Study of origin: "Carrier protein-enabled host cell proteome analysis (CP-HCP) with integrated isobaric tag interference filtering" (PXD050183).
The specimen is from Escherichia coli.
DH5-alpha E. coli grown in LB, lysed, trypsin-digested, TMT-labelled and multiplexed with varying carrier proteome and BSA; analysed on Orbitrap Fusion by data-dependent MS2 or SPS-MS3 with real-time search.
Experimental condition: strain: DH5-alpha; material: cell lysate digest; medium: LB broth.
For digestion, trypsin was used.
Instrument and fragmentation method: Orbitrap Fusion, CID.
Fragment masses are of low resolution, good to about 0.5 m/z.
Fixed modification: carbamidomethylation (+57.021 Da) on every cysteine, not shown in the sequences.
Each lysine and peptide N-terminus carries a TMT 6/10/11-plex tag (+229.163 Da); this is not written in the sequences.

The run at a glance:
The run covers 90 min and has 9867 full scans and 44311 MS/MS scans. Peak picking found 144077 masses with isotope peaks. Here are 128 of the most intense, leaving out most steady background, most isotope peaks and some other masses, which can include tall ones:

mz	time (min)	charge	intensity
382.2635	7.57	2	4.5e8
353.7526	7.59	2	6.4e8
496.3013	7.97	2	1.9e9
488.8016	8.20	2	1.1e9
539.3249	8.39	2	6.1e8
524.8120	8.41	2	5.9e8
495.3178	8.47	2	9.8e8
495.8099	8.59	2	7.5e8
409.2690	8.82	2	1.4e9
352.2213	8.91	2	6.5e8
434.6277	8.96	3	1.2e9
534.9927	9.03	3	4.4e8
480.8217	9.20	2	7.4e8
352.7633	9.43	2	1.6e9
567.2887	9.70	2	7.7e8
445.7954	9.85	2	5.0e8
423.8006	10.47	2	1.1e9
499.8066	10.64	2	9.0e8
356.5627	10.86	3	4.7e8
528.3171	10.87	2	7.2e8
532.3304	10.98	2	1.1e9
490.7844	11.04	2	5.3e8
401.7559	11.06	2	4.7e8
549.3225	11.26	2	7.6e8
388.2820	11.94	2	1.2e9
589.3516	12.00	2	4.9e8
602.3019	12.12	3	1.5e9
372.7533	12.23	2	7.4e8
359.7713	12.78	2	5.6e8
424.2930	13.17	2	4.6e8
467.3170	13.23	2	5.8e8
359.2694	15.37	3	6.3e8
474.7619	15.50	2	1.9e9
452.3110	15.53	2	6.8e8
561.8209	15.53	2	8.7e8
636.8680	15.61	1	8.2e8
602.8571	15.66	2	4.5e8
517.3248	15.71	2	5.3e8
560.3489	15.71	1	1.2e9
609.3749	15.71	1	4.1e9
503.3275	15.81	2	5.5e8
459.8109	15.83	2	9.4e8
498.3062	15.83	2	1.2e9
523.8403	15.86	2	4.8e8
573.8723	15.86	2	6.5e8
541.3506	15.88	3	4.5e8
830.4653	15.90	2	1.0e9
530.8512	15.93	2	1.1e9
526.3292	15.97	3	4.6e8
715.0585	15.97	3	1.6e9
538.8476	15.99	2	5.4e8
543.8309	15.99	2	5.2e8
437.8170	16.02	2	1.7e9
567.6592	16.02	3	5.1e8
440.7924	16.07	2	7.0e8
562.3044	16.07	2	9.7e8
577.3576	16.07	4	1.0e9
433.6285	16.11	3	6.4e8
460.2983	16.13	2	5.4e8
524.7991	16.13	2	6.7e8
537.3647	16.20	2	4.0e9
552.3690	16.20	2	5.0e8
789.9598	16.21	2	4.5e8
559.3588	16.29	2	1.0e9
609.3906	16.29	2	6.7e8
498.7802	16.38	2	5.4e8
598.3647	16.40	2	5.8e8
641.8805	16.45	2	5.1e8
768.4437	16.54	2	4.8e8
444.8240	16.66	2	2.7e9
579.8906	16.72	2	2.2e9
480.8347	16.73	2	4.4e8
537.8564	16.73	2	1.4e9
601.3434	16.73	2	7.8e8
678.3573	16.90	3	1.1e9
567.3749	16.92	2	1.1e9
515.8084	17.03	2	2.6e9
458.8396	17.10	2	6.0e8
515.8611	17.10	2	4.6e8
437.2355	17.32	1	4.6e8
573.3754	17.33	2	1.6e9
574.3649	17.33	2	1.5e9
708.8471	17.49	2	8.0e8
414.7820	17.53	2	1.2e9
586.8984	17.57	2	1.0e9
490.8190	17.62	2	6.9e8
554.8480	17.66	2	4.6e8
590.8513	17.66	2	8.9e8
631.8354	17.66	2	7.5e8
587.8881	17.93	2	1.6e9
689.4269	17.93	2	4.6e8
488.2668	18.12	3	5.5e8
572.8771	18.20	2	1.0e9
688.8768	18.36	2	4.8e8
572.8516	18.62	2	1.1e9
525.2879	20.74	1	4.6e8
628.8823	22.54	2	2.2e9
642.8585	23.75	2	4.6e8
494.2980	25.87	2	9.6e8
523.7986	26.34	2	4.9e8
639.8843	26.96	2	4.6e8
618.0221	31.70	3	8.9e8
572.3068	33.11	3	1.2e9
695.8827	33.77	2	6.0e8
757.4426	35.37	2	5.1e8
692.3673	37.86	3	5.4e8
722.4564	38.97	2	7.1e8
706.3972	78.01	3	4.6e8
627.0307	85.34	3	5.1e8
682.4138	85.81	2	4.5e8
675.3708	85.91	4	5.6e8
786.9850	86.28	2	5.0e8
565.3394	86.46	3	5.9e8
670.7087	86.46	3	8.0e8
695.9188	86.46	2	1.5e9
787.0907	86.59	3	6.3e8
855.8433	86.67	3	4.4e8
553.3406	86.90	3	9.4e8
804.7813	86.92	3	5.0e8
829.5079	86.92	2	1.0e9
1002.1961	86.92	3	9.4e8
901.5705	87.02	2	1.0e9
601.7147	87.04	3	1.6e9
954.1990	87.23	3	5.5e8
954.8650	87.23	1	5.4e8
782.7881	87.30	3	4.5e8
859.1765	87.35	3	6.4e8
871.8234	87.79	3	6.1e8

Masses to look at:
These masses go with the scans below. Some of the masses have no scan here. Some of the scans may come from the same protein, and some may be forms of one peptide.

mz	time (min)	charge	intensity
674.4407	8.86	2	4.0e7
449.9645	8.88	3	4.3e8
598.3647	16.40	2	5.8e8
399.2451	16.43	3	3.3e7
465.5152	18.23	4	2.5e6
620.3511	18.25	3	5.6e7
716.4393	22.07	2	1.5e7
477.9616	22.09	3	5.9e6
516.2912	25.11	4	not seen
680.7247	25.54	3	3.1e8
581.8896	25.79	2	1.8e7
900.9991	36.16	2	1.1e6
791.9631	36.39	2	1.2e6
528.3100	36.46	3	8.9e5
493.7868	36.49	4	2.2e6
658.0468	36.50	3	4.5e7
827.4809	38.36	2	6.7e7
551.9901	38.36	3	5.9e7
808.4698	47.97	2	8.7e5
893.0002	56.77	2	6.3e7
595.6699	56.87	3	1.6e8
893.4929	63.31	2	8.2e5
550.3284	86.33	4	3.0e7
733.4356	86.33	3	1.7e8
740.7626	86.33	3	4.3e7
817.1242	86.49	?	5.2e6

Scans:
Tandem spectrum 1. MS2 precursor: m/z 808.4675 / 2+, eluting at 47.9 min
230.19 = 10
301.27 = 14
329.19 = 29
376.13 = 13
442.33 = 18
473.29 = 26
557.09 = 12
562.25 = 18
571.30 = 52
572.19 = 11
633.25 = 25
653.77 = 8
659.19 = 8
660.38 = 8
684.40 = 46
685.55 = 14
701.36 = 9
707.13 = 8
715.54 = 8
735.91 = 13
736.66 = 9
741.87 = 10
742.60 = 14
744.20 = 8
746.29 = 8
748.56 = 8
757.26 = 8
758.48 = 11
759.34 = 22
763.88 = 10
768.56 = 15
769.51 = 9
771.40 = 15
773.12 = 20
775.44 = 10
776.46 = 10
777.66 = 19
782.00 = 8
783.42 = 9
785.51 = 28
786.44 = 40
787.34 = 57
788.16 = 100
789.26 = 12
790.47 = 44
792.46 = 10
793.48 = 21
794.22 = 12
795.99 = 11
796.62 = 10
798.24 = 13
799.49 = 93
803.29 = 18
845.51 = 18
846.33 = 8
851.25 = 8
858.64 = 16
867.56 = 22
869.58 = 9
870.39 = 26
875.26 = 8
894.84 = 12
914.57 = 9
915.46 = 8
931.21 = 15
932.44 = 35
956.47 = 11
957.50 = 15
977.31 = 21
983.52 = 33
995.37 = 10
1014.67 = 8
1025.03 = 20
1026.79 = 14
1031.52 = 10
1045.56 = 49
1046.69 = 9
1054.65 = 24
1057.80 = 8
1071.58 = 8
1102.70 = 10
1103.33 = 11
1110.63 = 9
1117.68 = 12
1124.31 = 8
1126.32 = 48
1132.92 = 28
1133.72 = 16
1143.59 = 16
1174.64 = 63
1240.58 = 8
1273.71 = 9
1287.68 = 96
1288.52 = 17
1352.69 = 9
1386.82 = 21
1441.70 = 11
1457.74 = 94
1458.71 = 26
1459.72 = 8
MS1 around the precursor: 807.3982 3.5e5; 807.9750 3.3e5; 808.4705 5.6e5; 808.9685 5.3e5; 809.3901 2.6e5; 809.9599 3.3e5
Likeliest peptide: VIELQ[+0.9840]GIAGTSAAR (very high, 99%)
Protein: Ribose import binding protein RbsB (rbsB, P02925)
Explained peaks: a1 = 301.27 | b1 = 329.19 | b2 = 442.33 | y6 = 562.25 | b3 = 571.30 | b3 isotope = 572.19 | y7 = 633.25 | b4 = 684.40 | b4 isotope = 685.55 | y8 = 746.29 | precursor-H2O++ = 799.49 | y9 = 803.29 | b6 = 870.39 | y10 = 932.44 | b7 = 983.52 | y11 = 1045.56 | y11 isotope = 1046.69 | b8 = 1054.65 | y12 = 1174.64 | y13 = 1287.68 | y13 isotope = 1288.52 | b12-H2O = 1352.69 | b13 = 1441.70

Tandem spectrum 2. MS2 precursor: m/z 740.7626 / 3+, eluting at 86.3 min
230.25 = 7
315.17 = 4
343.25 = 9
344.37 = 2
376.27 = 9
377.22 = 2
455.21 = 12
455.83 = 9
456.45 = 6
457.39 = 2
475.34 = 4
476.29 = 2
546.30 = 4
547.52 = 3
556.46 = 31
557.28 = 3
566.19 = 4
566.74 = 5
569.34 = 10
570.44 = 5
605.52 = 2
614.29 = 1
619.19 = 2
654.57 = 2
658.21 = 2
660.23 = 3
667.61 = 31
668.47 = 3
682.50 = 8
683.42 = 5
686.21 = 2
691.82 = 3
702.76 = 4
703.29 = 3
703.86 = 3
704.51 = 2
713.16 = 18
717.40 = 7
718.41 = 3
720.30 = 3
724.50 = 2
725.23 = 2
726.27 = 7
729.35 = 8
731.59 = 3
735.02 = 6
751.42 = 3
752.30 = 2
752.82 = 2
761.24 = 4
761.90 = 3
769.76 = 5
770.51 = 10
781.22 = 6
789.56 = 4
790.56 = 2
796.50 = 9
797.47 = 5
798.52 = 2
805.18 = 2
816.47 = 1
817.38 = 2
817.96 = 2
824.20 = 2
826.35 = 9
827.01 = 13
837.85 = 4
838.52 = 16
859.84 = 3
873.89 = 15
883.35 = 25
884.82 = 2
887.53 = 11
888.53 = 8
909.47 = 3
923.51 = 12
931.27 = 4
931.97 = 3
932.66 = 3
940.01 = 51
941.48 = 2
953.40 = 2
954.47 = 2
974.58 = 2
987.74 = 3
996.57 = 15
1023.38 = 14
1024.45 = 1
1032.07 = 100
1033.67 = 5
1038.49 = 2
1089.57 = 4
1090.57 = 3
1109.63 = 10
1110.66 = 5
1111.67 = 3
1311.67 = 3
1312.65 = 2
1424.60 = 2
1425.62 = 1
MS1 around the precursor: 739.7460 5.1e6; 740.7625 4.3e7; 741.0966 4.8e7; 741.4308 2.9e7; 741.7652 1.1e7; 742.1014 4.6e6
Likeliest peptide: no confident match

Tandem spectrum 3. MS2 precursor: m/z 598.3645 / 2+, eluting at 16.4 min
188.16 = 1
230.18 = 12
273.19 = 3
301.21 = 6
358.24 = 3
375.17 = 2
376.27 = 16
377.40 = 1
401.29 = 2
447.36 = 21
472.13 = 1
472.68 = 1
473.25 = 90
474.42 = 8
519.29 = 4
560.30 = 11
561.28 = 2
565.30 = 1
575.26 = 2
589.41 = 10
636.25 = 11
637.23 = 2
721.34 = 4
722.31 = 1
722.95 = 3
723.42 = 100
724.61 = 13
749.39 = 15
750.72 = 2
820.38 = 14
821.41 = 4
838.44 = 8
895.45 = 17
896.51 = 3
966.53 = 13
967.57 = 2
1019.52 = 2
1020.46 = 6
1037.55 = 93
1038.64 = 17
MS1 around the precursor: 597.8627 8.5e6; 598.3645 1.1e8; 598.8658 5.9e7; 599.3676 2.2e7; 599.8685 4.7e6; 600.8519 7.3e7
Likeliest peptide: AGDYIAK (very high, 99%)
Protein: Ribose import binding protein RbsB (rbsB, P02925)
Explained peaks: a1 = 273.19 | b1 = 301.21 | y1 = 376.27 | y1 isotope = 377.40 | y2 = 447.36 | b3 = 473.25 | b3 isotope = 474.42 | y3 = 560.30 | y3 isotope = 561.28 | precursor-H2O++ = 589.41 | b4 = 636.25 | b4 isotope = 637.23 | a5 = 721.34 | y4 = 723.42 | y4 isotope = 724.61 | b5 = 749.39 | b6 = 820.38 | y5 = 838.44 | y6 = 895.45 | y6 isotope = 896.51

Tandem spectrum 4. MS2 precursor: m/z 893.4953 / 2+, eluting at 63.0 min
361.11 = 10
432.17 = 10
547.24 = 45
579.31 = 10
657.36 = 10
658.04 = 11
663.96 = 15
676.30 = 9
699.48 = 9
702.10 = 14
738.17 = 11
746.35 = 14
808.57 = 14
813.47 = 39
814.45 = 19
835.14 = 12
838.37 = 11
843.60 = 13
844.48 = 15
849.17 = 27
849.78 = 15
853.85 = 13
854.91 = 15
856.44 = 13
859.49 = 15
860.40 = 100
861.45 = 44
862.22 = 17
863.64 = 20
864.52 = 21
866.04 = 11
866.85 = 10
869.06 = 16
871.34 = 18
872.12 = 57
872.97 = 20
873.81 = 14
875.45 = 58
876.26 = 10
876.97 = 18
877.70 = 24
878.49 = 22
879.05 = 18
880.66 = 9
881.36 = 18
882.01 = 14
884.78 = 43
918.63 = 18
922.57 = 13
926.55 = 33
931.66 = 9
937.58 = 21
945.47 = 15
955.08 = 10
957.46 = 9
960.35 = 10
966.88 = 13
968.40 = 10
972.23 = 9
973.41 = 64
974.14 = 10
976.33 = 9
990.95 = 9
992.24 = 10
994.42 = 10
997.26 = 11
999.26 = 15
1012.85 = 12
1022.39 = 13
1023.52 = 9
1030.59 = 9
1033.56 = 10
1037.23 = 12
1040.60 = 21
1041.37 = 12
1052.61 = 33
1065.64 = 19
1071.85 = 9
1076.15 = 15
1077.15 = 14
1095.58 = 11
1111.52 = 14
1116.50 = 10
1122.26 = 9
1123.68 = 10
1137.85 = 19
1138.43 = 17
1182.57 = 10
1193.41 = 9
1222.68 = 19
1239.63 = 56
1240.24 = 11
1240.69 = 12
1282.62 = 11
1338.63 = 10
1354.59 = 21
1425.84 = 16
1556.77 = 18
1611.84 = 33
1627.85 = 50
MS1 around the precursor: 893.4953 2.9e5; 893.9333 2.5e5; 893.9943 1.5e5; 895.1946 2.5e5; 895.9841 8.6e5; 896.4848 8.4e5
Likeliest peptide: MAN[+0.9840]QANIPVITLDR (very high, 98%)
Protein: Ribose import binding protein RbsB (rbsB, P02925)
Explained peaks: b1 = 361.11 | b2 = 432.17 | b3 = 547.24 | b4-H2O = 657.36 | b5 = 746.35 | y7 = 813.47 | y7 isotope = 814.45 | b6 = 860.40 | b6 isotope = 861.45 | precursor-H2O++ = 884.78 | y8 = 926.55 | b7 = 973.41 | y9 = 1040.60 | b8-H2O = 1052.61 | y10 = 1111.52 | y11-NH3 = 1222.68 | y11 = 1239.63 | b10 = 1282.62 | y12 = 1354.59 | y13 = 1425.84 | b13 = 1611.84

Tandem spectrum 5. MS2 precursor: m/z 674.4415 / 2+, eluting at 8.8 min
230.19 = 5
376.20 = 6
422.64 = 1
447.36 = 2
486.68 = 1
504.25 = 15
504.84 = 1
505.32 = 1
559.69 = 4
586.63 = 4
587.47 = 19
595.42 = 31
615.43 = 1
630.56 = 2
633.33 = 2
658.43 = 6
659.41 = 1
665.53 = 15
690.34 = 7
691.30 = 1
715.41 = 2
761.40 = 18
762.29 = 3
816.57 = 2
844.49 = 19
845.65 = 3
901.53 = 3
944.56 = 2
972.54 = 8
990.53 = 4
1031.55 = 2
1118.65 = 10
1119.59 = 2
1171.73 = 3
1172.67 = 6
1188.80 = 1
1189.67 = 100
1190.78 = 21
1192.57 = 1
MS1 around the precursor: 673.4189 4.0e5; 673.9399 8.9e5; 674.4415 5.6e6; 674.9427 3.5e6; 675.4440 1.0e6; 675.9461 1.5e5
Likeliest peptide: KAGEGAK (high, 90%)
Protein: Ribose import binding protein RbsB (rbsB, P02925)
Explained peaks: y1 = 376.20 | y2 = 447.36 | y3 = 504.25 | b1 = 587.47 | b2 = 658.43 | b2 isotope = 659.41 | precursor-H2O++ = 665.53 | y5 = 690.34 | y5 isotope = 691.30 | b3 = 715.41 | y6 = 761.40 | y6 isotope = 762.29 | a4 = 816.57 | b4 = 844.49 | b4 isotope = 845.65 | b5 = 901.53 | a6 = 944.56 | b6 = 972.54

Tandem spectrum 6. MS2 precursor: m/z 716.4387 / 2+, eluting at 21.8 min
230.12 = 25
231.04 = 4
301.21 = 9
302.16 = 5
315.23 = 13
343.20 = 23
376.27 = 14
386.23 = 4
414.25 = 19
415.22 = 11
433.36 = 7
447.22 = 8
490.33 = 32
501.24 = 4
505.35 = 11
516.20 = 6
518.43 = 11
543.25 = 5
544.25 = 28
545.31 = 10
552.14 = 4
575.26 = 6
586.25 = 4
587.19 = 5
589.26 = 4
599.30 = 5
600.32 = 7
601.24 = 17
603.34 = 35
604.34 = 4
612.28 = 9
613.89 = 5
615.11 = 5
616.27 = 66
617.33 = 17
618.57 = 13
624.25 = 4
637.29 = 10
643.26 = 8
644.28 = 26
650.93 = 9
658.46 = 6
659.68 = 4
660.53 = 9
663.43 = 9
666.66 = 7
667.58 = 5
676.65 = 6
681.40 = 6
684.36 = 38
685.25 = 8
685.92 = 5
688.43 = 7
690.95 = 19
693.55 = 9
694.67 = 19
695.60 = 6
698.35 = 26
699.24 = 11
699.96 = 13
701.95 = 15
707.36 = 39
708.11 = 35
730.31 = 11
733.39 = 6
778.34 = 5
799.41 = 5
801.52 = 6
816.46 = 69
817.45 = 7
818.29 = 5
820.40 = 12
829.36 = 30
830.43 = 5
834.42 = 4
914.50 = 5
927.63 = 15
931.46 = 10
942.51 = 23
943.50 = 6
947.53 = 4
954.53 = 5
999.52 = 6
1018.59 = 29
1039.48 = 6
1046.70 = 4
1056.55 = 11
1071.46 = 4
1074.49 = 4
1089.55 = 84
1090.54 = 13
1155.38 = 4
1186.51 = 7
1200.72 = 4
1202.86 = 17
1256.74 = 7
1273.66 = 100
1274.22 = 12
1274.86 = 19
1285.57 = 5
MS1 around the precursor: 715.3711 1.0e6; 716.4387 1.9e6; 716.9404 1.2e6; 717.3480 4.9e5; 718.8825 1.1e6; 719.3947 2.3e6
Likeliest peptide: IASDNVLGGK (very high, 99%)
Protein: Ribose import binding protein RbsB (rbsB, P02925)
Explained peaks: a1 = 315.23 | b1 = 343.20 | y1 = 376.27 | a2 = 386.23 | b2 = 414.25 | y2 = 433.36 | y3 = 490.33 | b3 = 501.24 | y4-NH3 = 586.25 | y4 = 603.34 | y4 isotope = 604.34 | b4 = 616.27 | b4 isotope = 617.33 | precursor-H2O++ = 707.36 | b5 = 730.31 | y6-NH3 = 799.41 | y6 = 816.46 | y6 isotope = 817.45 | b6 = 829.36 | b6 isotope = 830.43 | y7 = 931.46 | b7 = 942.51 | b7 isotope = 943.50 | b8 = 999.52 | y8 = 1018.59 | b9-NH3 = 1039.48 | b9 = 1056.55 | y9-H2O = 1071.46 | y9 = 1089.55 | y9 isotope = 1090.54

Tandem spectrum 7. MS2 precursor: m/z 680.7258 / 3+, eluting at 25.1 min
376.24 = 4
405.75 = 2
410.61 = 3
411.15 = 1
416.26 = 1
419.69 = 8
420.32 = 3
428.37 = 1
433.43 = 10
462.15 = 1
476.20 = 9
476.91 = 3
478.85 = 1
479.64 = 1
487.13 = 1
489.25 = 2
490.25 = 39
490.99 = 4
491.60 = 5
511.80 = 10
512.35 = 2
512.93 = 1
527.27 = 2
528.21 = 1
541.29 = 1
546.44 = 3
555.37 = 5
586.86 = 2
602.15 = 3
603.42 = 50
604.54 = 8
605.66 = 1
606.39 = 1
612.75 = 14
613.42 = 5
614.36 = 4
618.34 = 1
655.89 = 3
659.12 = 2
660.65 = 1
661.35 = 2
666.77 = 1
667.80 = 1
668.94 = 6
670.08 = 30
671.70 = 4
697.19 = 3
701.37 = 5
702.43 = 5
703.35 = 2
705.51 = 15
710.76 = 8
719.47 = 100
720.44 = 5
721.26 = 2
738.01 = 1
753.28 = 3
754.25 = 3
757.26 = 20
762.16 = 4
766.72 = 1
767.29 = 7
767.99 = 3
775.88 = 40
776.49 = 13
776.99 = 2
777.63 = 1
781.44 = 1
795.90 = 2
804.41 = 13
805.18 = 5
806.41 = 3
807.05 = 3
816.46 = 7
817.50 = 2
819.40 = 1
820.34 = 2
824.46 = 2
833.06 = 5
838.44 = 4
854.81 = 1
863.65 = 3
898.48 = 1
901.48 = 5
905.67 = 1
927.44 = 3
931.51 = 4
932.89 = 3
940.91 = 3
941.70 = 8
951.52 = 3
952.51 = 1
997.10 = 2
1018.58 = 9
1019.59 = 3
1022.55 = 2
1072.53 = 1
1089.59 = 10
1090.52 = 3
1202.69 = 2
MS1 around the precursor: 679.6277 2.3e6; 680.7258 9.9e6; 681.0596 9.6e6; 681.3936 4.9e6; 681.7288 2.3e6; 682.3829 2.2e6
Compared with scan 6, the neutral mass is about 608.29 Da heavier. The peaks in common include scan 6's y1, y2, y3, y4, y6, y7, y8 and y9. Shifted by that mass: that scan's b1 to 951.52 (b7 here).
Likeliest peptide: GEVVSHIASDNVLGGK (very high, 99%)
Protein: Ribose import binding protein RbsB (rbsB, P02925)
Explained peaks: y1 = 376.24 | b6++ = 419.69 | y2 = 433.43 | b7++ or y12+++ = 476.20 | y3 = 490.25 | b8++ = 511.80 | b9++ = 555.37 | y4 = 603.42 | y4 isotope = 604.54 | b10++ = 612.75 | b11++ = 670.08 | b5 = 701.37 | b12-H2O++ or b12-NH3++ = 710.76 | b12++ = 719.47 | b13++ = 775.88 | y6 = 816.46 | y6 isotope = 817.50 | b15++ = 833.06 | b6 = 838.44 | y7 = 931.51 | b7 = 951.52 | b7 isotope = 952.51 | y8 = 1018.58 | y8 isotope = 1019.59 | y9 = 1089.59 | y9 isotope = 1090.52

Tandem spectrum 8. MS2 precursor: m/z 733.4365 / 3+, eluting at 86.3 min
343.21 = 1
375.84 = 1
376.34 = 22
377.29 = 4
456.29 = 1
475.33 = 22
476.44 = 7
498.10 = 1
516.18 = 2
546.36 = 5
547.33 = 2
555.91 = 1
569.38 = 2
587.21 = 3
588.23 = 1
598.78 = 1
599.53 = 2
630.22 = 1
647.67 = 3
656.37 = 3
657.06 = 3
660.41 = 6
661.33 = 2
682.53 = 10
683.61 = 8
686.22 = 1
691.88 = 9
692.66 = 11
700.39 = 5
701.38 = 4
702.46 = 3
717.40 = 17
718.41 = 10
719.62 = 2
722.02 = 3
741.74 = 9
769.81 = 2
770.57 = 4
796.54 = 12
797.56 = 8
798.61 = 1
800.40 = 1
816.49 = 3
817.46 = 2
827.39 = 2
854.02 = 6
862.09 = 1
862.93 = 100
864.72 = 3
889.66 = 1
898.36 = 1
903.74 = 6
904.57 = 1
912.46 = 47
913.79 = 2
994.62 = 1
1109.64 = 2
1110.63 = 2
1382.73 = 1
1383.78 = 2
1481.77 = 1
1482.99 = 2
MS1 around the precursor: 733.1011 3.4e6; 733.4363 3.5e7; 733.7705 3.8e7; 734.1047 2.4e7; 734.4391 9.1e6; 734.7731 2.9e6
Likeliest peptide: ILLINPTDSDAVGNAVK (very high, 99%)
Protein: Ribose import binding protein RbsB (rbsB, P02925)
Explained peaks: y1 = 376.34 | y1 isotope = 377.29 | y2 = 475.33 | y2 isotope = 476.44 | y3 = 546.36 | y3 isotope = 547.33 | b10++ = 656.37 | y4 = 660.41 | y4 isotope = 661.33 | b4 = 682.53 | b11++ = 691.88 | y5-NH3 = 700.39 | y5 = 717.40 | y5 isotope = 718.41 | b12++ = 741.74 | b5 = 796.54 | y6 = 816.49 | y6 isotope = 817.46 | b15++ = 862.93 | b16++ = 912.46 | b8 = 1109.64 | b11 = 1382.73

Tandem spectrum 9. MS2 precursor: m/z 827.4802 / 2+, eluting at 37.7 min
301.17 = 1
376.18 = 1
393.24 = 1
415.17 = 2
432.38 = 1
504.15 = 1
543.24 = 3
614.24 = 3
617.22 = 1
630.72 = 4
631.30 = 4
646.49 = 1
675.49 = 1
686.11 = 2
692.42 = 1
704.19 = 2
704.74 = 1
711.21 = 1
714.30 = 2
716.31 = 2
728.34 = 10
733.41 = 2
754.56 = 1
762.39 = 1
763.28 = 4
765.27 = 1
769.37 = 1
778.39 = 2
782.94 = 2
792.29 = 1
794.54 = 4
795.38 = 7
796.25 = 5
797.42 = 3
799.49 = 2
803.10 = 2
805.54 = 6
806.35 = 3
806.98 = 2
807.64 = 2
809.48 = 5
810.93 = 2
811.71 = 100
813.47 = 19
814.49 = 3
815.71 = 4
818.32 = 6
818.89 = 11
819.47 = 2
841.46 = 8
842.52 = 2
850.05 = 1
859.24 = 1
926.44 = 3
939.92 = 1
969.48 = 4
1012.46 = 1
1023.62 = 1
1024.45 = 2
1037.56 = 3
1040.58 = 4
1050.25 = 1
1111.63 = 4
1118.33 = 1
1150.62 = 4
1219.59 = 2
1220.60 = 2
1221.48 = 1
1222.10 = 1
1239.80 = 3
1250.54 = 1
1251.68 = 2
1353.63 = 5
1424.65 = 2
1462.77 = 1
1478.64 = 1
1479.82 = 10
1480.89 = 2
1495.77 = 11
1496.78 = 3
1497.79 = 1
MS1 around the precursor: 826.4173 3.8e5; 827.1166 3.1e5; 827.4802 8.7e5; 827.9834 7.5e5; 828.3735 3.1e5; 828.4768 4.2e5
Relative to scan 4, the neutral mass is about 132.03 Da lighter. The peaks in common include scan 4's y7, y8, y9, y10 and y11. Shifted by that mass: that scan's b5 to 614.24 (b4 here), b6 to 728.34 (b5 here), b7 to 841.46 (b6 here), b10 to 1150.62 (b9 here), b13 to 1479.82 (b12 here).
Likeliest peptide: ANQANIPVITLDR (very high, 99%)
Protein: Ribose import binding protein RbsB (rbsB, P02925)
Explained peaks: b3 = 543.24 | b4 = 614.24 | b5 = 728.34 | y7-H2O = 795.38 | y7 = 813.47 | y7 isotope = 814.49 | b6 = 841.46 | b6 isotope = 842.52 | y8 = 926.44 | b8 = 1037.56 | y9 = 1040.58 | y10 = 1111.63 | b9 = 1150.62 | y11 = 1239.80 | y12 = 1353.63 | b12 = 1479.82 | b12 isotope = 1480.89

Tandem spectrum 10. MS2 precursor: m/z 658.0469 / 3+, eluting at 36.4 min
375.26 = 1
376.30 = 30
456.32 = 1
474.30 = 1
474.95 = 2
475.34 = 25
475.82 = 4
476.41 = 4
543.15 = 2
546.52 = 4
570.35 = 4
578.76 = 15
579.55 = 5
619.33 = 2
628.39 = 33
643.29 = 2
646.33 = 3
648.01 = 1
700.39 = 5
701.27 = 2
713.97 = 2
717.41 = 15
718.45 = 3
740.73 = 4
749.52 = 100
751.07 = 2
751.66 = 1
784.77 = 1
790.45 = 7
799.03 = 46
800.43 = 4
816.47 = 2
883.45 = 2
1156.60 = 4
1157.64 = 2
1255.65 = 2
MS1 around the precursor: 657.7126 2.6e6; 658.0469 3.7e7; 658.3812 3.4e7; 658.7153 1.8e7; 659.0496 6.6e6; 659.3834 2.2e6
Compared with scan 8, the neutral mass is about 226.17 Da lighter. Shared peaks include scan 8's y1, y2, y3, y5 and y6. Shifted by that mass, divided by the ion's charge: scan 8's b4 to 456.32 (b2 here), b5 to 570.35 (b3 here), b8 to 883.45 (b6 here), b10++ to 543.15 (b8++ here), b11 to 1156.60 (b9 here).
Likeliest peptide: LINPTDSDAVGNAVK (very high, 99%)
Protein: Ribose import binding protein RbsB (rbsB, P02925)
Explained peaks: y1 = 376.30 | b2 = 456.32 | y2 = 475.34 | b8++ = 543.15 | y3 = 546.52 | b3 = 570.35 | b9++ = 578.76 | b10++ = 628.39 | y5-NH3 = 700.39 | y5-NH3 isotope = 701.27 | b12++ = 713.97 | y5 = 717.41 | y5 isotope = 718.45 | b13++ = 749.52 | b14++ = 799.03 | y6 = 816.47 | b6 = 883.45 | b9 = 1156.60 | b9 isotope = 1157.64 | b10 = 1255.65

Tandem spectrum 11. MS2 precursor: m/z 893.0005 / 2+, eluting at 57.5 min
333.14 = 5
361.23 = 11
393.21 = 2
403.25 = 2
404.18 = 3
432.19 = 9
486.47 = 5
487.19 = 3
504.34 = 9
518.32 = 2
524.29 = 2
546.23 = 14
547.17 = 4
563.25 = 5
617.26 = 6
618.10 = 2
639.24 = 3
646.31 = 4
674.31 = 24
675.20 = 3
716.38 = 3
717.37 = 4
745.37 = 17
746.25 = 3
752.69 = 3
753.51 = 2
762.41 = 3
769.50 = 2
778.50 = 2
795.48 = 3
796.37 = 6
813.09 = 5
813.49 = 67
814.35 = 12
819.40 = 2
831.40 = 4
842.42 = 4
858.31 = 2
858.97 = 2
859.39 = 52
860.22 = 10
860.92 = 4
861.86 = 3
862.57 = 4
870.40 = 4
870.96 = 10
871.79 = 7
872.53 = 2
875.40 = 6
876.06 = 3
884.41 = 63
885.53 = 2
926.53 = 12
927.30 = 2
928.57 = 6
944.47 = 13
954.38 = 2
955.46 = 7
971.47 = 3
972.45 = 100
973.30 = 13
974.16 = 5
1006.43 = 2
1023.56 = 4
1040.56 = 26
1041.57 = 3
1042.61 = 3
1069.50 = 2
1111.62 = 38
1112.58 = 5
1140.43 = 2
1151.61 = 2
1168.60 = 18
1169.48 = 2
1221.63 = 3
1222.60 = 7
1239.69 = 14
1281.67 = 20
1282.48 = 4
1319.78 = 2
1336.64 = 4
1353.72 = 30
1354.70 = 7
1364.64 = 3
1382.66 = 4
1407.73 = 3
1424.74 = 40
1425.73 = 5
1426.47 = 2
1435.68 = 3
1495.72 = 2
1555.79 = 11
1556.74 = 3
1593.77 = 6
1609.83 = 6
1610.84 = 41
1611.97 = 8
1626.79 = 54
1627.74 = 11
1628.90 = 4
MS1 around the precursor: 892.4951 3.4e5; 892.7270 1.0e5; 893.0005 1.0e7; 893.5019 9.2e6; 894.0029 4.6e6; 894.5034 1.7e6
Compared with scan 4, this peptide measures about 0.99 Da lighter. Shared peaks include that scan's b1, b2, y7, y8, y9, y10 and y11.
Likeliest peptide: MANQANIPVITLDR (very high, 99%)
Protein: Ribose import binding protein RbsB (rbsB, P02925)
Explained peaks: a1 = 333.14 | b1 = 361.23 | y3 = 403.25 | a2 = 404.18 | b2 = 432.19 | y4-NH3 = 487.19 | y4 = 504.34 | a3 = 518.32 | b3 = 546.23 | b3 isotope = 547.17 | y5 = 617.26 | y5 isotope = 618.10 | a4 = 646.31 | b4 = 674.31 | b4 isotope = 675.20 | y6 = 716.38 | a5 = 717.37 | b5 = 745.37 | b5 isotope = 746.25 | y7-H2O = 795.48 | y7-NH3 = 796.37 | y7 = 813.49 | y7 isotope = 814.35 | a6 = 831.40 | b6-NH3 = 842.42 | b6 = 859.39 | b6 isotope = 860.22 | precursor-H2O++ = 884.41 | y8 = 926.53 | a7 = 944.47 | b7-H2O = 954.38 | b7-NH3 = 955.46 | b7 = 972.45 | b7 isotope = 973.30 | y9-NH3 = 1023.56 | y9 = 1040.56 | b8 = 1069.50 | y10 = 1111.62 | y10 isotope = 1112.58 | b9-NH3 = 1151.61 | b9 = 1168.60 | b9 isotope = 1169.48 | y11-H2O = 1221.63 | y11-NH3 = 1222.60 | y11 = 1239.69 | b10 = 1281.67 | b10 isotope = 1282.48 | y12-NH3 = 1336.64 | y12 = 1353.72 | b11-H2O = 1364.64 | b11 = 1382.66 | y13-NH3 = 1407.73 | y13 = 1424.74 | y13 isotope = 1425.73 | b13-NH3 = 1593.77 | b13 = 1610.84 | b13 isotope = 1611.97

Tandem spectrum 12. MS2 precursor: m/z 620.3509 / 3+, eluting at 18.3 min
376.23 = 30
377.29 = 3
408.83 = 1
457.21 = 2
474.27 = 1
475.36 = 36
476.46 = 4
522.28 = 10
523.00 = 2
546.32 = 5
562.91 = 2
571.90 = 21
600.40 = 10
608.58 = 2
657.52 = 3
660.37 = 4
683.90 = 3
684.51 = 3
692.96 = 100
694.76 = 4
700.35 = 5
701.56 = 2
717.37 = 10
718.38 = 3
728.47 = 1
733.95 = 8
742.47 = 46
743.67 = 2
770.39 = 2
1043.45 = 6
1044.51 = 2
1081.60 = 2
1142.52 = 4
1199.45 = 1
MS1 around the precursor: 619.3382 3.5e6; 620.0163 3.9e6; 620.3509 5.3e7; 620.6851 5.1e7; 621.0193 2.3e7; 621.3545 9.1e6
Relative to scan 10, the neutral mass is about 113.09 Da lighter. Recurring here: scan 10's y1, y2, y3 and y5. Moved by the same mass, divided by the ion's charge: that scan's b6 to 770.39 (b5 here), b9 to 1043.45 (b8 here), b9++ to 522.28 (b8++ here), b10 to 1142.52 (b9 here), b10++ to 571.90 (b9++ here).
Likeliest peptide: INPTDSDAVGNAVK (very high, 99%)
Protein: Ribose import binding protein RbsB (rbsB, P02925)
Explained peaks: y1 = 376.23 | y1 isotope = 377.29 | y2 = 475.36 | y2 isotope = 476.46 | b8++ = 522.28 | y3 = 546.32 | b9++ = 571.90 | b10++ = 600.40 | b11++ = 657.52 | y4 = 660.37 | b12-H2O++ = 683.90 | b12++ = 692.96 | y5-NH3 = 700.35 | y5 = 717.37 | y5 isotope = 718.38 | b13++ = 742.47 | b5 = 770.39 | b8 = 1043.45 | b8 isotope = 1044.51 | b9 = 1142.52

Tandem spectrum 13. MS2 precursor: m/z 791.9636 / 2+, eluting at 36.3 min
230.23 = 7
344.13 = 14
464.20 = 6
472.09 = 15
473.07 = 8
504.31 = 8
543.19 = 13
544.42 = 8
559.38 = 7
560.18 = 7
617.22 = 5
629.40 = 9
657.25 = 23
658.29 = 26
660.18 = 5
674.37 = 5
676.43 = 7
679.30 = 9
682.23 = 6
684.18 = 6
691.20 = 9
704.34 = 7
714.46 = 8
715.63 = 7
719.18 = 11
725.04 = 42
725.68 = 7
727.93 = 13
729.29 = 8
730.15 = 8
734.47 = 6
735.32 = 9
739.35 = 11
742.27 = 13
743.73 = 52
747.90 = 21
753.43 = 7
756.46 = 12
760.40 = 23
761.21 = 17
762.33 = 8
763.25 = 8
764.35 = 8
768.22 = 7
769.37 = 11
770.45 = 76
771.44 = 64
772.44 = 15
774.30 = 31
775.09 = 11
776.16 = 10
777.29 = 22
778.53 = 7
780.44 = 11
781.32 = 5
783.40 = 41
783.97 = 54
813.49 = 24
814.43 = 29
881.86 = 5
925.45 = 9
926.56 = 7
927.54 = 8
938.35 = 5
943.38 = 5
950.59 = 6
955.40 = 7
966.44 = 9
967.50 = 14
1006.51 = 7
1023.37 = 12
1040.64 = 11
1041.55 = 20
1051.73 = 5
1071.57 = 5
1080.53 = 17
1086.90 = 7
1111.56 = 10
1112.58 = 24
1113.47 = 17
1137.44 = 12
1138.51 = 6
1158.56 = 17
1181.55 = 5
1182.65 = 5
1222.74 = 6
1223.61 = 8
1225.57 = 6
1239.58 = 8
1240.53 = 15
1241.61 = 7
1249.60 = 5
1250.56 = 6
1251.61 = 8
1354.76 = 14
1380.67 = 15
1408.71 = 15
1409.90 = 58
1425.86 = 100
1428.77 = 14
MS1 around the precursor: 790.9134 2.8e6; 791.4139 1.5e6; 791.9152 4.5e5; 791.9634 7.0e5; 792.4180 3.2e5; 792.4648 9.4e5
Compared with scan 9, the neutral mass is about 71.03 Da lighter. The peaks in common include scan 9's y7, y9, y10 and y11. Moved by the same mass: that scan's b3 to 472.09 (b2 here), b4 to 543.19 (b3 here), b5 to 657.25 (b4 here), b6 to 770.45 (b5 here), b8 to 966.44 (b7 here).
Likeliest peptide: NQANIPVITLDR (very high, 99%)
Protein: Ribose import binding protein RbsB (rbsB, P02925)
Explained peaks: b1 = 344.13 | b2 = 472.09 | y4 = 504.31 | b3 = 543.19 | y5 = 617.22 | a4 = 629.40 | b4 = 657.25 | a5 = 742.27 | b5-NH3 = 753.43 | b5 = 770.45 | precursor-H2O++ = 783.40 | y7 = 813.49 | b7 = 966.44 | y9 = 1040.64 | y10 = 1111.56 | y11-NH3 = 1222.74 | y11 = 1239.58 | b11 = 1408.71

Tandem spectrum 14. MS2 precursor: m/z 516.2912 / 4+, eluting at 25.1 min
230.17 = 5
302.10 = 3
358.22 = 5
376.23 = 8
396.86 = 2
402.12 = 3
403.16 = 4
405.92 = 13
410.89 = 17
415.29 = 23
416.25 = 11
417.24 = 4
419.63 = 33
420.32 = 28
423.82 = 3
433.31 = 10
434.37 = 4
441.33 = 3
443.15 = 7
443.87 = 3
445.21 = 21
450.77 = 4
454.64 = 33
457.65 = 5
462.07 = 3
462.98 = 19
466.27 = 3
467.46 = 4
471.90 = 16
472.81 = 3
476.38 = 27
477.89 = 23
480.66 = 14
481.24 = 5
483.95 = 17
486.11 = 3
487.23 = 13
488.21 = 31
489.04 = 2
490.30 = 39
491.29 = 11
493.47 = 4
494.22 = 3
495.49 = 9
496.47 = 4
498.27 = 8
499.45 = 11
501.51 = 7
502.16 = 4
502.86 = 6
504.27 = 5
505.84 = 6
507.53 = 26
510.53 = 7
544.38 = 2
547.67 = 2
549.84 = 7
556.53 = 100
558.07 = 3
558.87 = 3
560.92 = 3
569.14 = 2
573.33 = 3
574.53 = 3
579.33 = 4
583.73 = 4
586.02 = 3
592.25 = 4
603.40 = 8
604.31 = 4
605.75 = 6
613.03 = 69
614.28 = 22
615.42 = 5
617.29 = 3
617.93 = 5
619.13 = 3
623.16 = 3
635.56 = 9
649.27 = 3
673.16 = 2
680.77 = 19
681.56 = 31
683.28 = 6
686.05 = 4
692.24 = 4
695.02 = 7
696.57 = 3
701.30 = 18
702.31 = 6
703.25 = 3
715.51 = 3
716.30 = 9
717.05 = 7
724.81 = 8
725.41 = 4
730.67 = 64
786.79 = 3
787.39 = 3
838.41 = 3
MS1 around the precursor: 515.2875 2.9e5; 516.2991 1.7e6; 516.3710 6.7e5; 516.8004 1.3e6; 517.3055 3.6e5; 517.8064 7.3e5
Compared with scan 7, the neutral mass is about 21.98 Da heavier. Shared peaks include scan 7's b5, b6, b6++, y1, y2, y3 and y4. Shifted by that mass, divided by the ion's charge: scan 7's b11++ to 680.77, b12++ to 730.67.
Likeliest peptide: GEVVSHIASDNVLGGK with a sodium ion in place of a proton (+21.982 Da) (unlocalised) (high, 90%)
Protein: Ribose import binding protein RbsB (rbsB, P02925)
Explained peaks: y1 = 376.23 | y2-H2O = 415.29 | b6++ = 419.63 | y2 = 433.31 | y11+++ = 454.64 | b7++ = 476.38 | y12+++ = 483.95 | a3 = 487.23 | y3 = 490.30 | y3 isotope = 491.29 | y9++ = 556.53 | y4 = 603.40 | y4 isotope = 604.31 | y10++ = 613.03 | b4 = 614.28 | b4 isotope = 615.42 | b11++ = 680.77 | y11++ = 681.56 | b5 = 701.30 | b12++ = 730.67 | b6 = 838.41

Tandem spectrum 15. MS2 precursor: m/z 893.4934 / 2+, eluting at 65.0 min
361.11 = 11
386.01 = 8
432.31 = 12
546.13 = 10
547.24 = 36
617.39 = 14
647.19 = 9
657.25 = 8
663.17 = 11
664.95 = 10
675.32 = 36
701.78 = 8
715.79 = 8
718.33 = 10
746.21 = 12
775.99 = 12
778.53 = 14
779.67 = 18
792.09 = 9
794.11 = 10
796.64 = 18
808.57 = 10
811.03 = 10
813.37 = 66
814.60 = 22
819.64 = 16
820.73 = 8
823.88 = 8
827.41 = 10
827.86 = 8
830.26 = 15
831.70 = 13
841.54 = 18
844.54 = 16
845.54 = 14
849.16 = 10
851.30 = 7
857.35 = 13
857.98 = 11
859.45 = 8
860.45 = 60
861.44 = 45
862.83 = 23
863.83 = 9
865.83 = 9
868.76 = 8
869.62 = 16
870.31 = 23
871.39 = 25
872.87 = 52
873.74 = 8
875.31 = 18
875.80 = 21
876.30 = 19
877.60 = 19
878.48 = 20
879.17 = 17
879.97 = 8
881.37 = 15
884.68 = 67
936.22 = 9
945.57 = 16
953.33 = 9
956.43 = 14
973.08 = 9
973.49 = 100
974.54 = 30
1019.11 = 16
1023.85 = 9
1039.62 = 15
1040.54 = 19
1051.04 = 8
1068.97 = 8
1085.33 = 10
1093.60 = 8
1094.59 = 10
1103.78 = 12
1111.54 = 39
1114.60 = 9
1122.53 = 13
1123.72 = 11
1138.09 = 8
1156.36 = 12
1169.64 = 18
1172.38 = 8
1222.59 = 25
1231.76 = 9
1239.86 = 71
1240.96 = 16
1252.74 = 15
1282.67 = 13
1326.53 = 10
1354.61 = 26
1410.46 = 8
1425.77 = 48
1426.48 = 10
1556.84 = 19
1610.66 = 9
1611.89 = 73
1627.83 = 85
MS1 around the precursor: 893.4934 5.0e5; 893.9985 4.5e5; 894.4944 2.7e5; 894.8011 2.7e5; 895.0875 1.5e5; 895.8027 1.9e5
The same precursor as scan 4, but 2 min later. Recurring here: scan 4's b10, b13, y7, y9, y10, y11, y12 and y13.
Likeliest peptide: MAN[+0.9840]QANIPVITLDR (high, 90%); else MANQ[+0.9840]ANIPVITLDR (very low, 5%)
The fragments leave the site open.
Protein: Ribose import binding protein RbsB (rbsB, P02925)
Explained peaks, taking the likeliest candidate: b1 = 361.11 | b2 = 432.31 | b3 = 547.24 | y5 = 617.39 | b4-H2O = 657.25 | b4 = 675.32 | a5 = 718.33 | y7 = 813.37 | b6 = 860.45 | precursor-H2O++ = 884.68 | b7-NH3 = 956.43 | b7 = 973.49 | b7 isotope = 974.54 | y9 = 1040.54 | y10-H2O = 1093.60 | y10-NH3 = 1094.59 | y10 = 1111.54 | b9 = 1169.64 | y11 = 1239.86 | y11 isotope = 1240.96 | b10 = 1282.67 | y12 = 1354.61 | y13 = 1425.77 | b13 = 1611.89

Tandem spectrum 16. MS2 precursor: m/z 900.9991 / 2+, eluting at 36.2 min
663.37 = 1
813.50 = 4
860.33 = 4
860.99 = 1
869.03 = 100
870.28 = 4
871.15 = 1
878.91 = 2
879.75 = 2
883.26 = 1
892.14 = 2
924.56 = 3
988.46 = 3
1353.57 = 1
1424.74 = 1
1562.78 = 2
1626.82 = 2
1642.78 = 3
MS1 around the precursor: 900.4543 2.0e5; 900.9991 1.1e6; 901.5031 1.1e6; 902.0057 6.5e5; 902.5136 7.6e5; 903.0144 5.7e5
Against scan 11, the neutral mass is about 16.00 Da heavier. Recurring here: scan 11's y7 and y13. Moved by the same mass: scan 11's b7 to 988.46, b13 to 1626.82.
Likeliest peptide: M[+15.9949]ANQANIPVITLDR (high, 90%)
Protein: Ribose import binding protein RbsB (rbsB, P02925)
Explained peaks: y7 = 813.50 | precursor-H2O++ = 892.14 | b7 = 988.46 | y13 = 1424.74 | b13 = 1626.82

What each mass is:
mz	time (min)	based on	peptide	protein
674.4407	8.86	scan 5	KAGEGAK	rbsB
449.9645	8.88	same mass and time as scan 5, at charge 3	KAGEGAK	rbsB
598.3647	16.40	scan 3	AGDYIAK	rbsB
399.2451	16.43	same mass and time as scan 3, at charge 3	AGDYIAK	rbsB
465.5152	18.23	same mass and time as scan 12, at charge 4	INPTDSDAVGNAVK	rbsB
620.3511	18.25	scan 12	INPTDSDAVGNAVK	rbsB
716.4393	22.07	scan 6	IASDNVLGGK	rbsB
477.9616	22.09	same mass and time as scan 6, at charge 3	IASDNVLGGK	rbsB
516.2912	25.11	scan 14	GEVVSHIASDNVLGGK with a sodium ion in place of a proton (+21.982 Da); the site is not settled	rbsB
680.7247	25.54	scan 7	GEVVSHIASDNVLGGK	rbsB
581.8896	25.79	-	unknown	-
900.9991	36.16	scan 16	M[+15.9949]ANQANIPVITLDR	rbsB
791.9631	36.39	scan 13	NQANIPVITLDR	rbsB
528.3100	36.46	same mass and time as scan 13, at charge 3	NQANIPVITLDR	rbsB
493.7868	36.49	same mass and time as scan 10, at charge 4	LINPTDSDAVGNAVK	rbsB
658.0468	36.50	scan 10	LINPTDSDAVGNAVK	rbsB
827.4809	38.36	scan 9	ANQANIPVITLDR	rbsB
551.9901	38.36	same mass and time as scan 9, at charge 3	ANQANIPVITLDR	rbsB
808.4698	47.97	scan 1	VIELQ[+0.9840]GIAGTSAAR	rbsB
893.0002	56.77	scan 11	MANQANIPVITLDR	rbsB
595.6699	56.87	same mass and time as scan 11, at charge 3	MANQANIPVITLDR	rbsB
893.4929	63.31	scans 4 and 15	MAN[+0.9840]QANIPVITLDR	rbsB
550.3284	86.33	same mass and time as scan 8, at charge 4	ILLINPTDSDAVGNAVK	rbsB
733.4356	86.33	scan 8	ILLINPTDSDAVGNAVK	rbsB
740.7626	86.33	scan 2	unknown	-
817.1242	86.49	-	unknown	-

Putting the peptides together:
- Scans 1, 3, 4, 5, 6, 7, 8, 9, 10, 11, 12, 13, 14, 15 and 16: 11 peptides of Ribose import binding protein RbsB (rbsB, P02925). These scans cover residues 85-115, 120-135 and 137-164 of its 296 residues.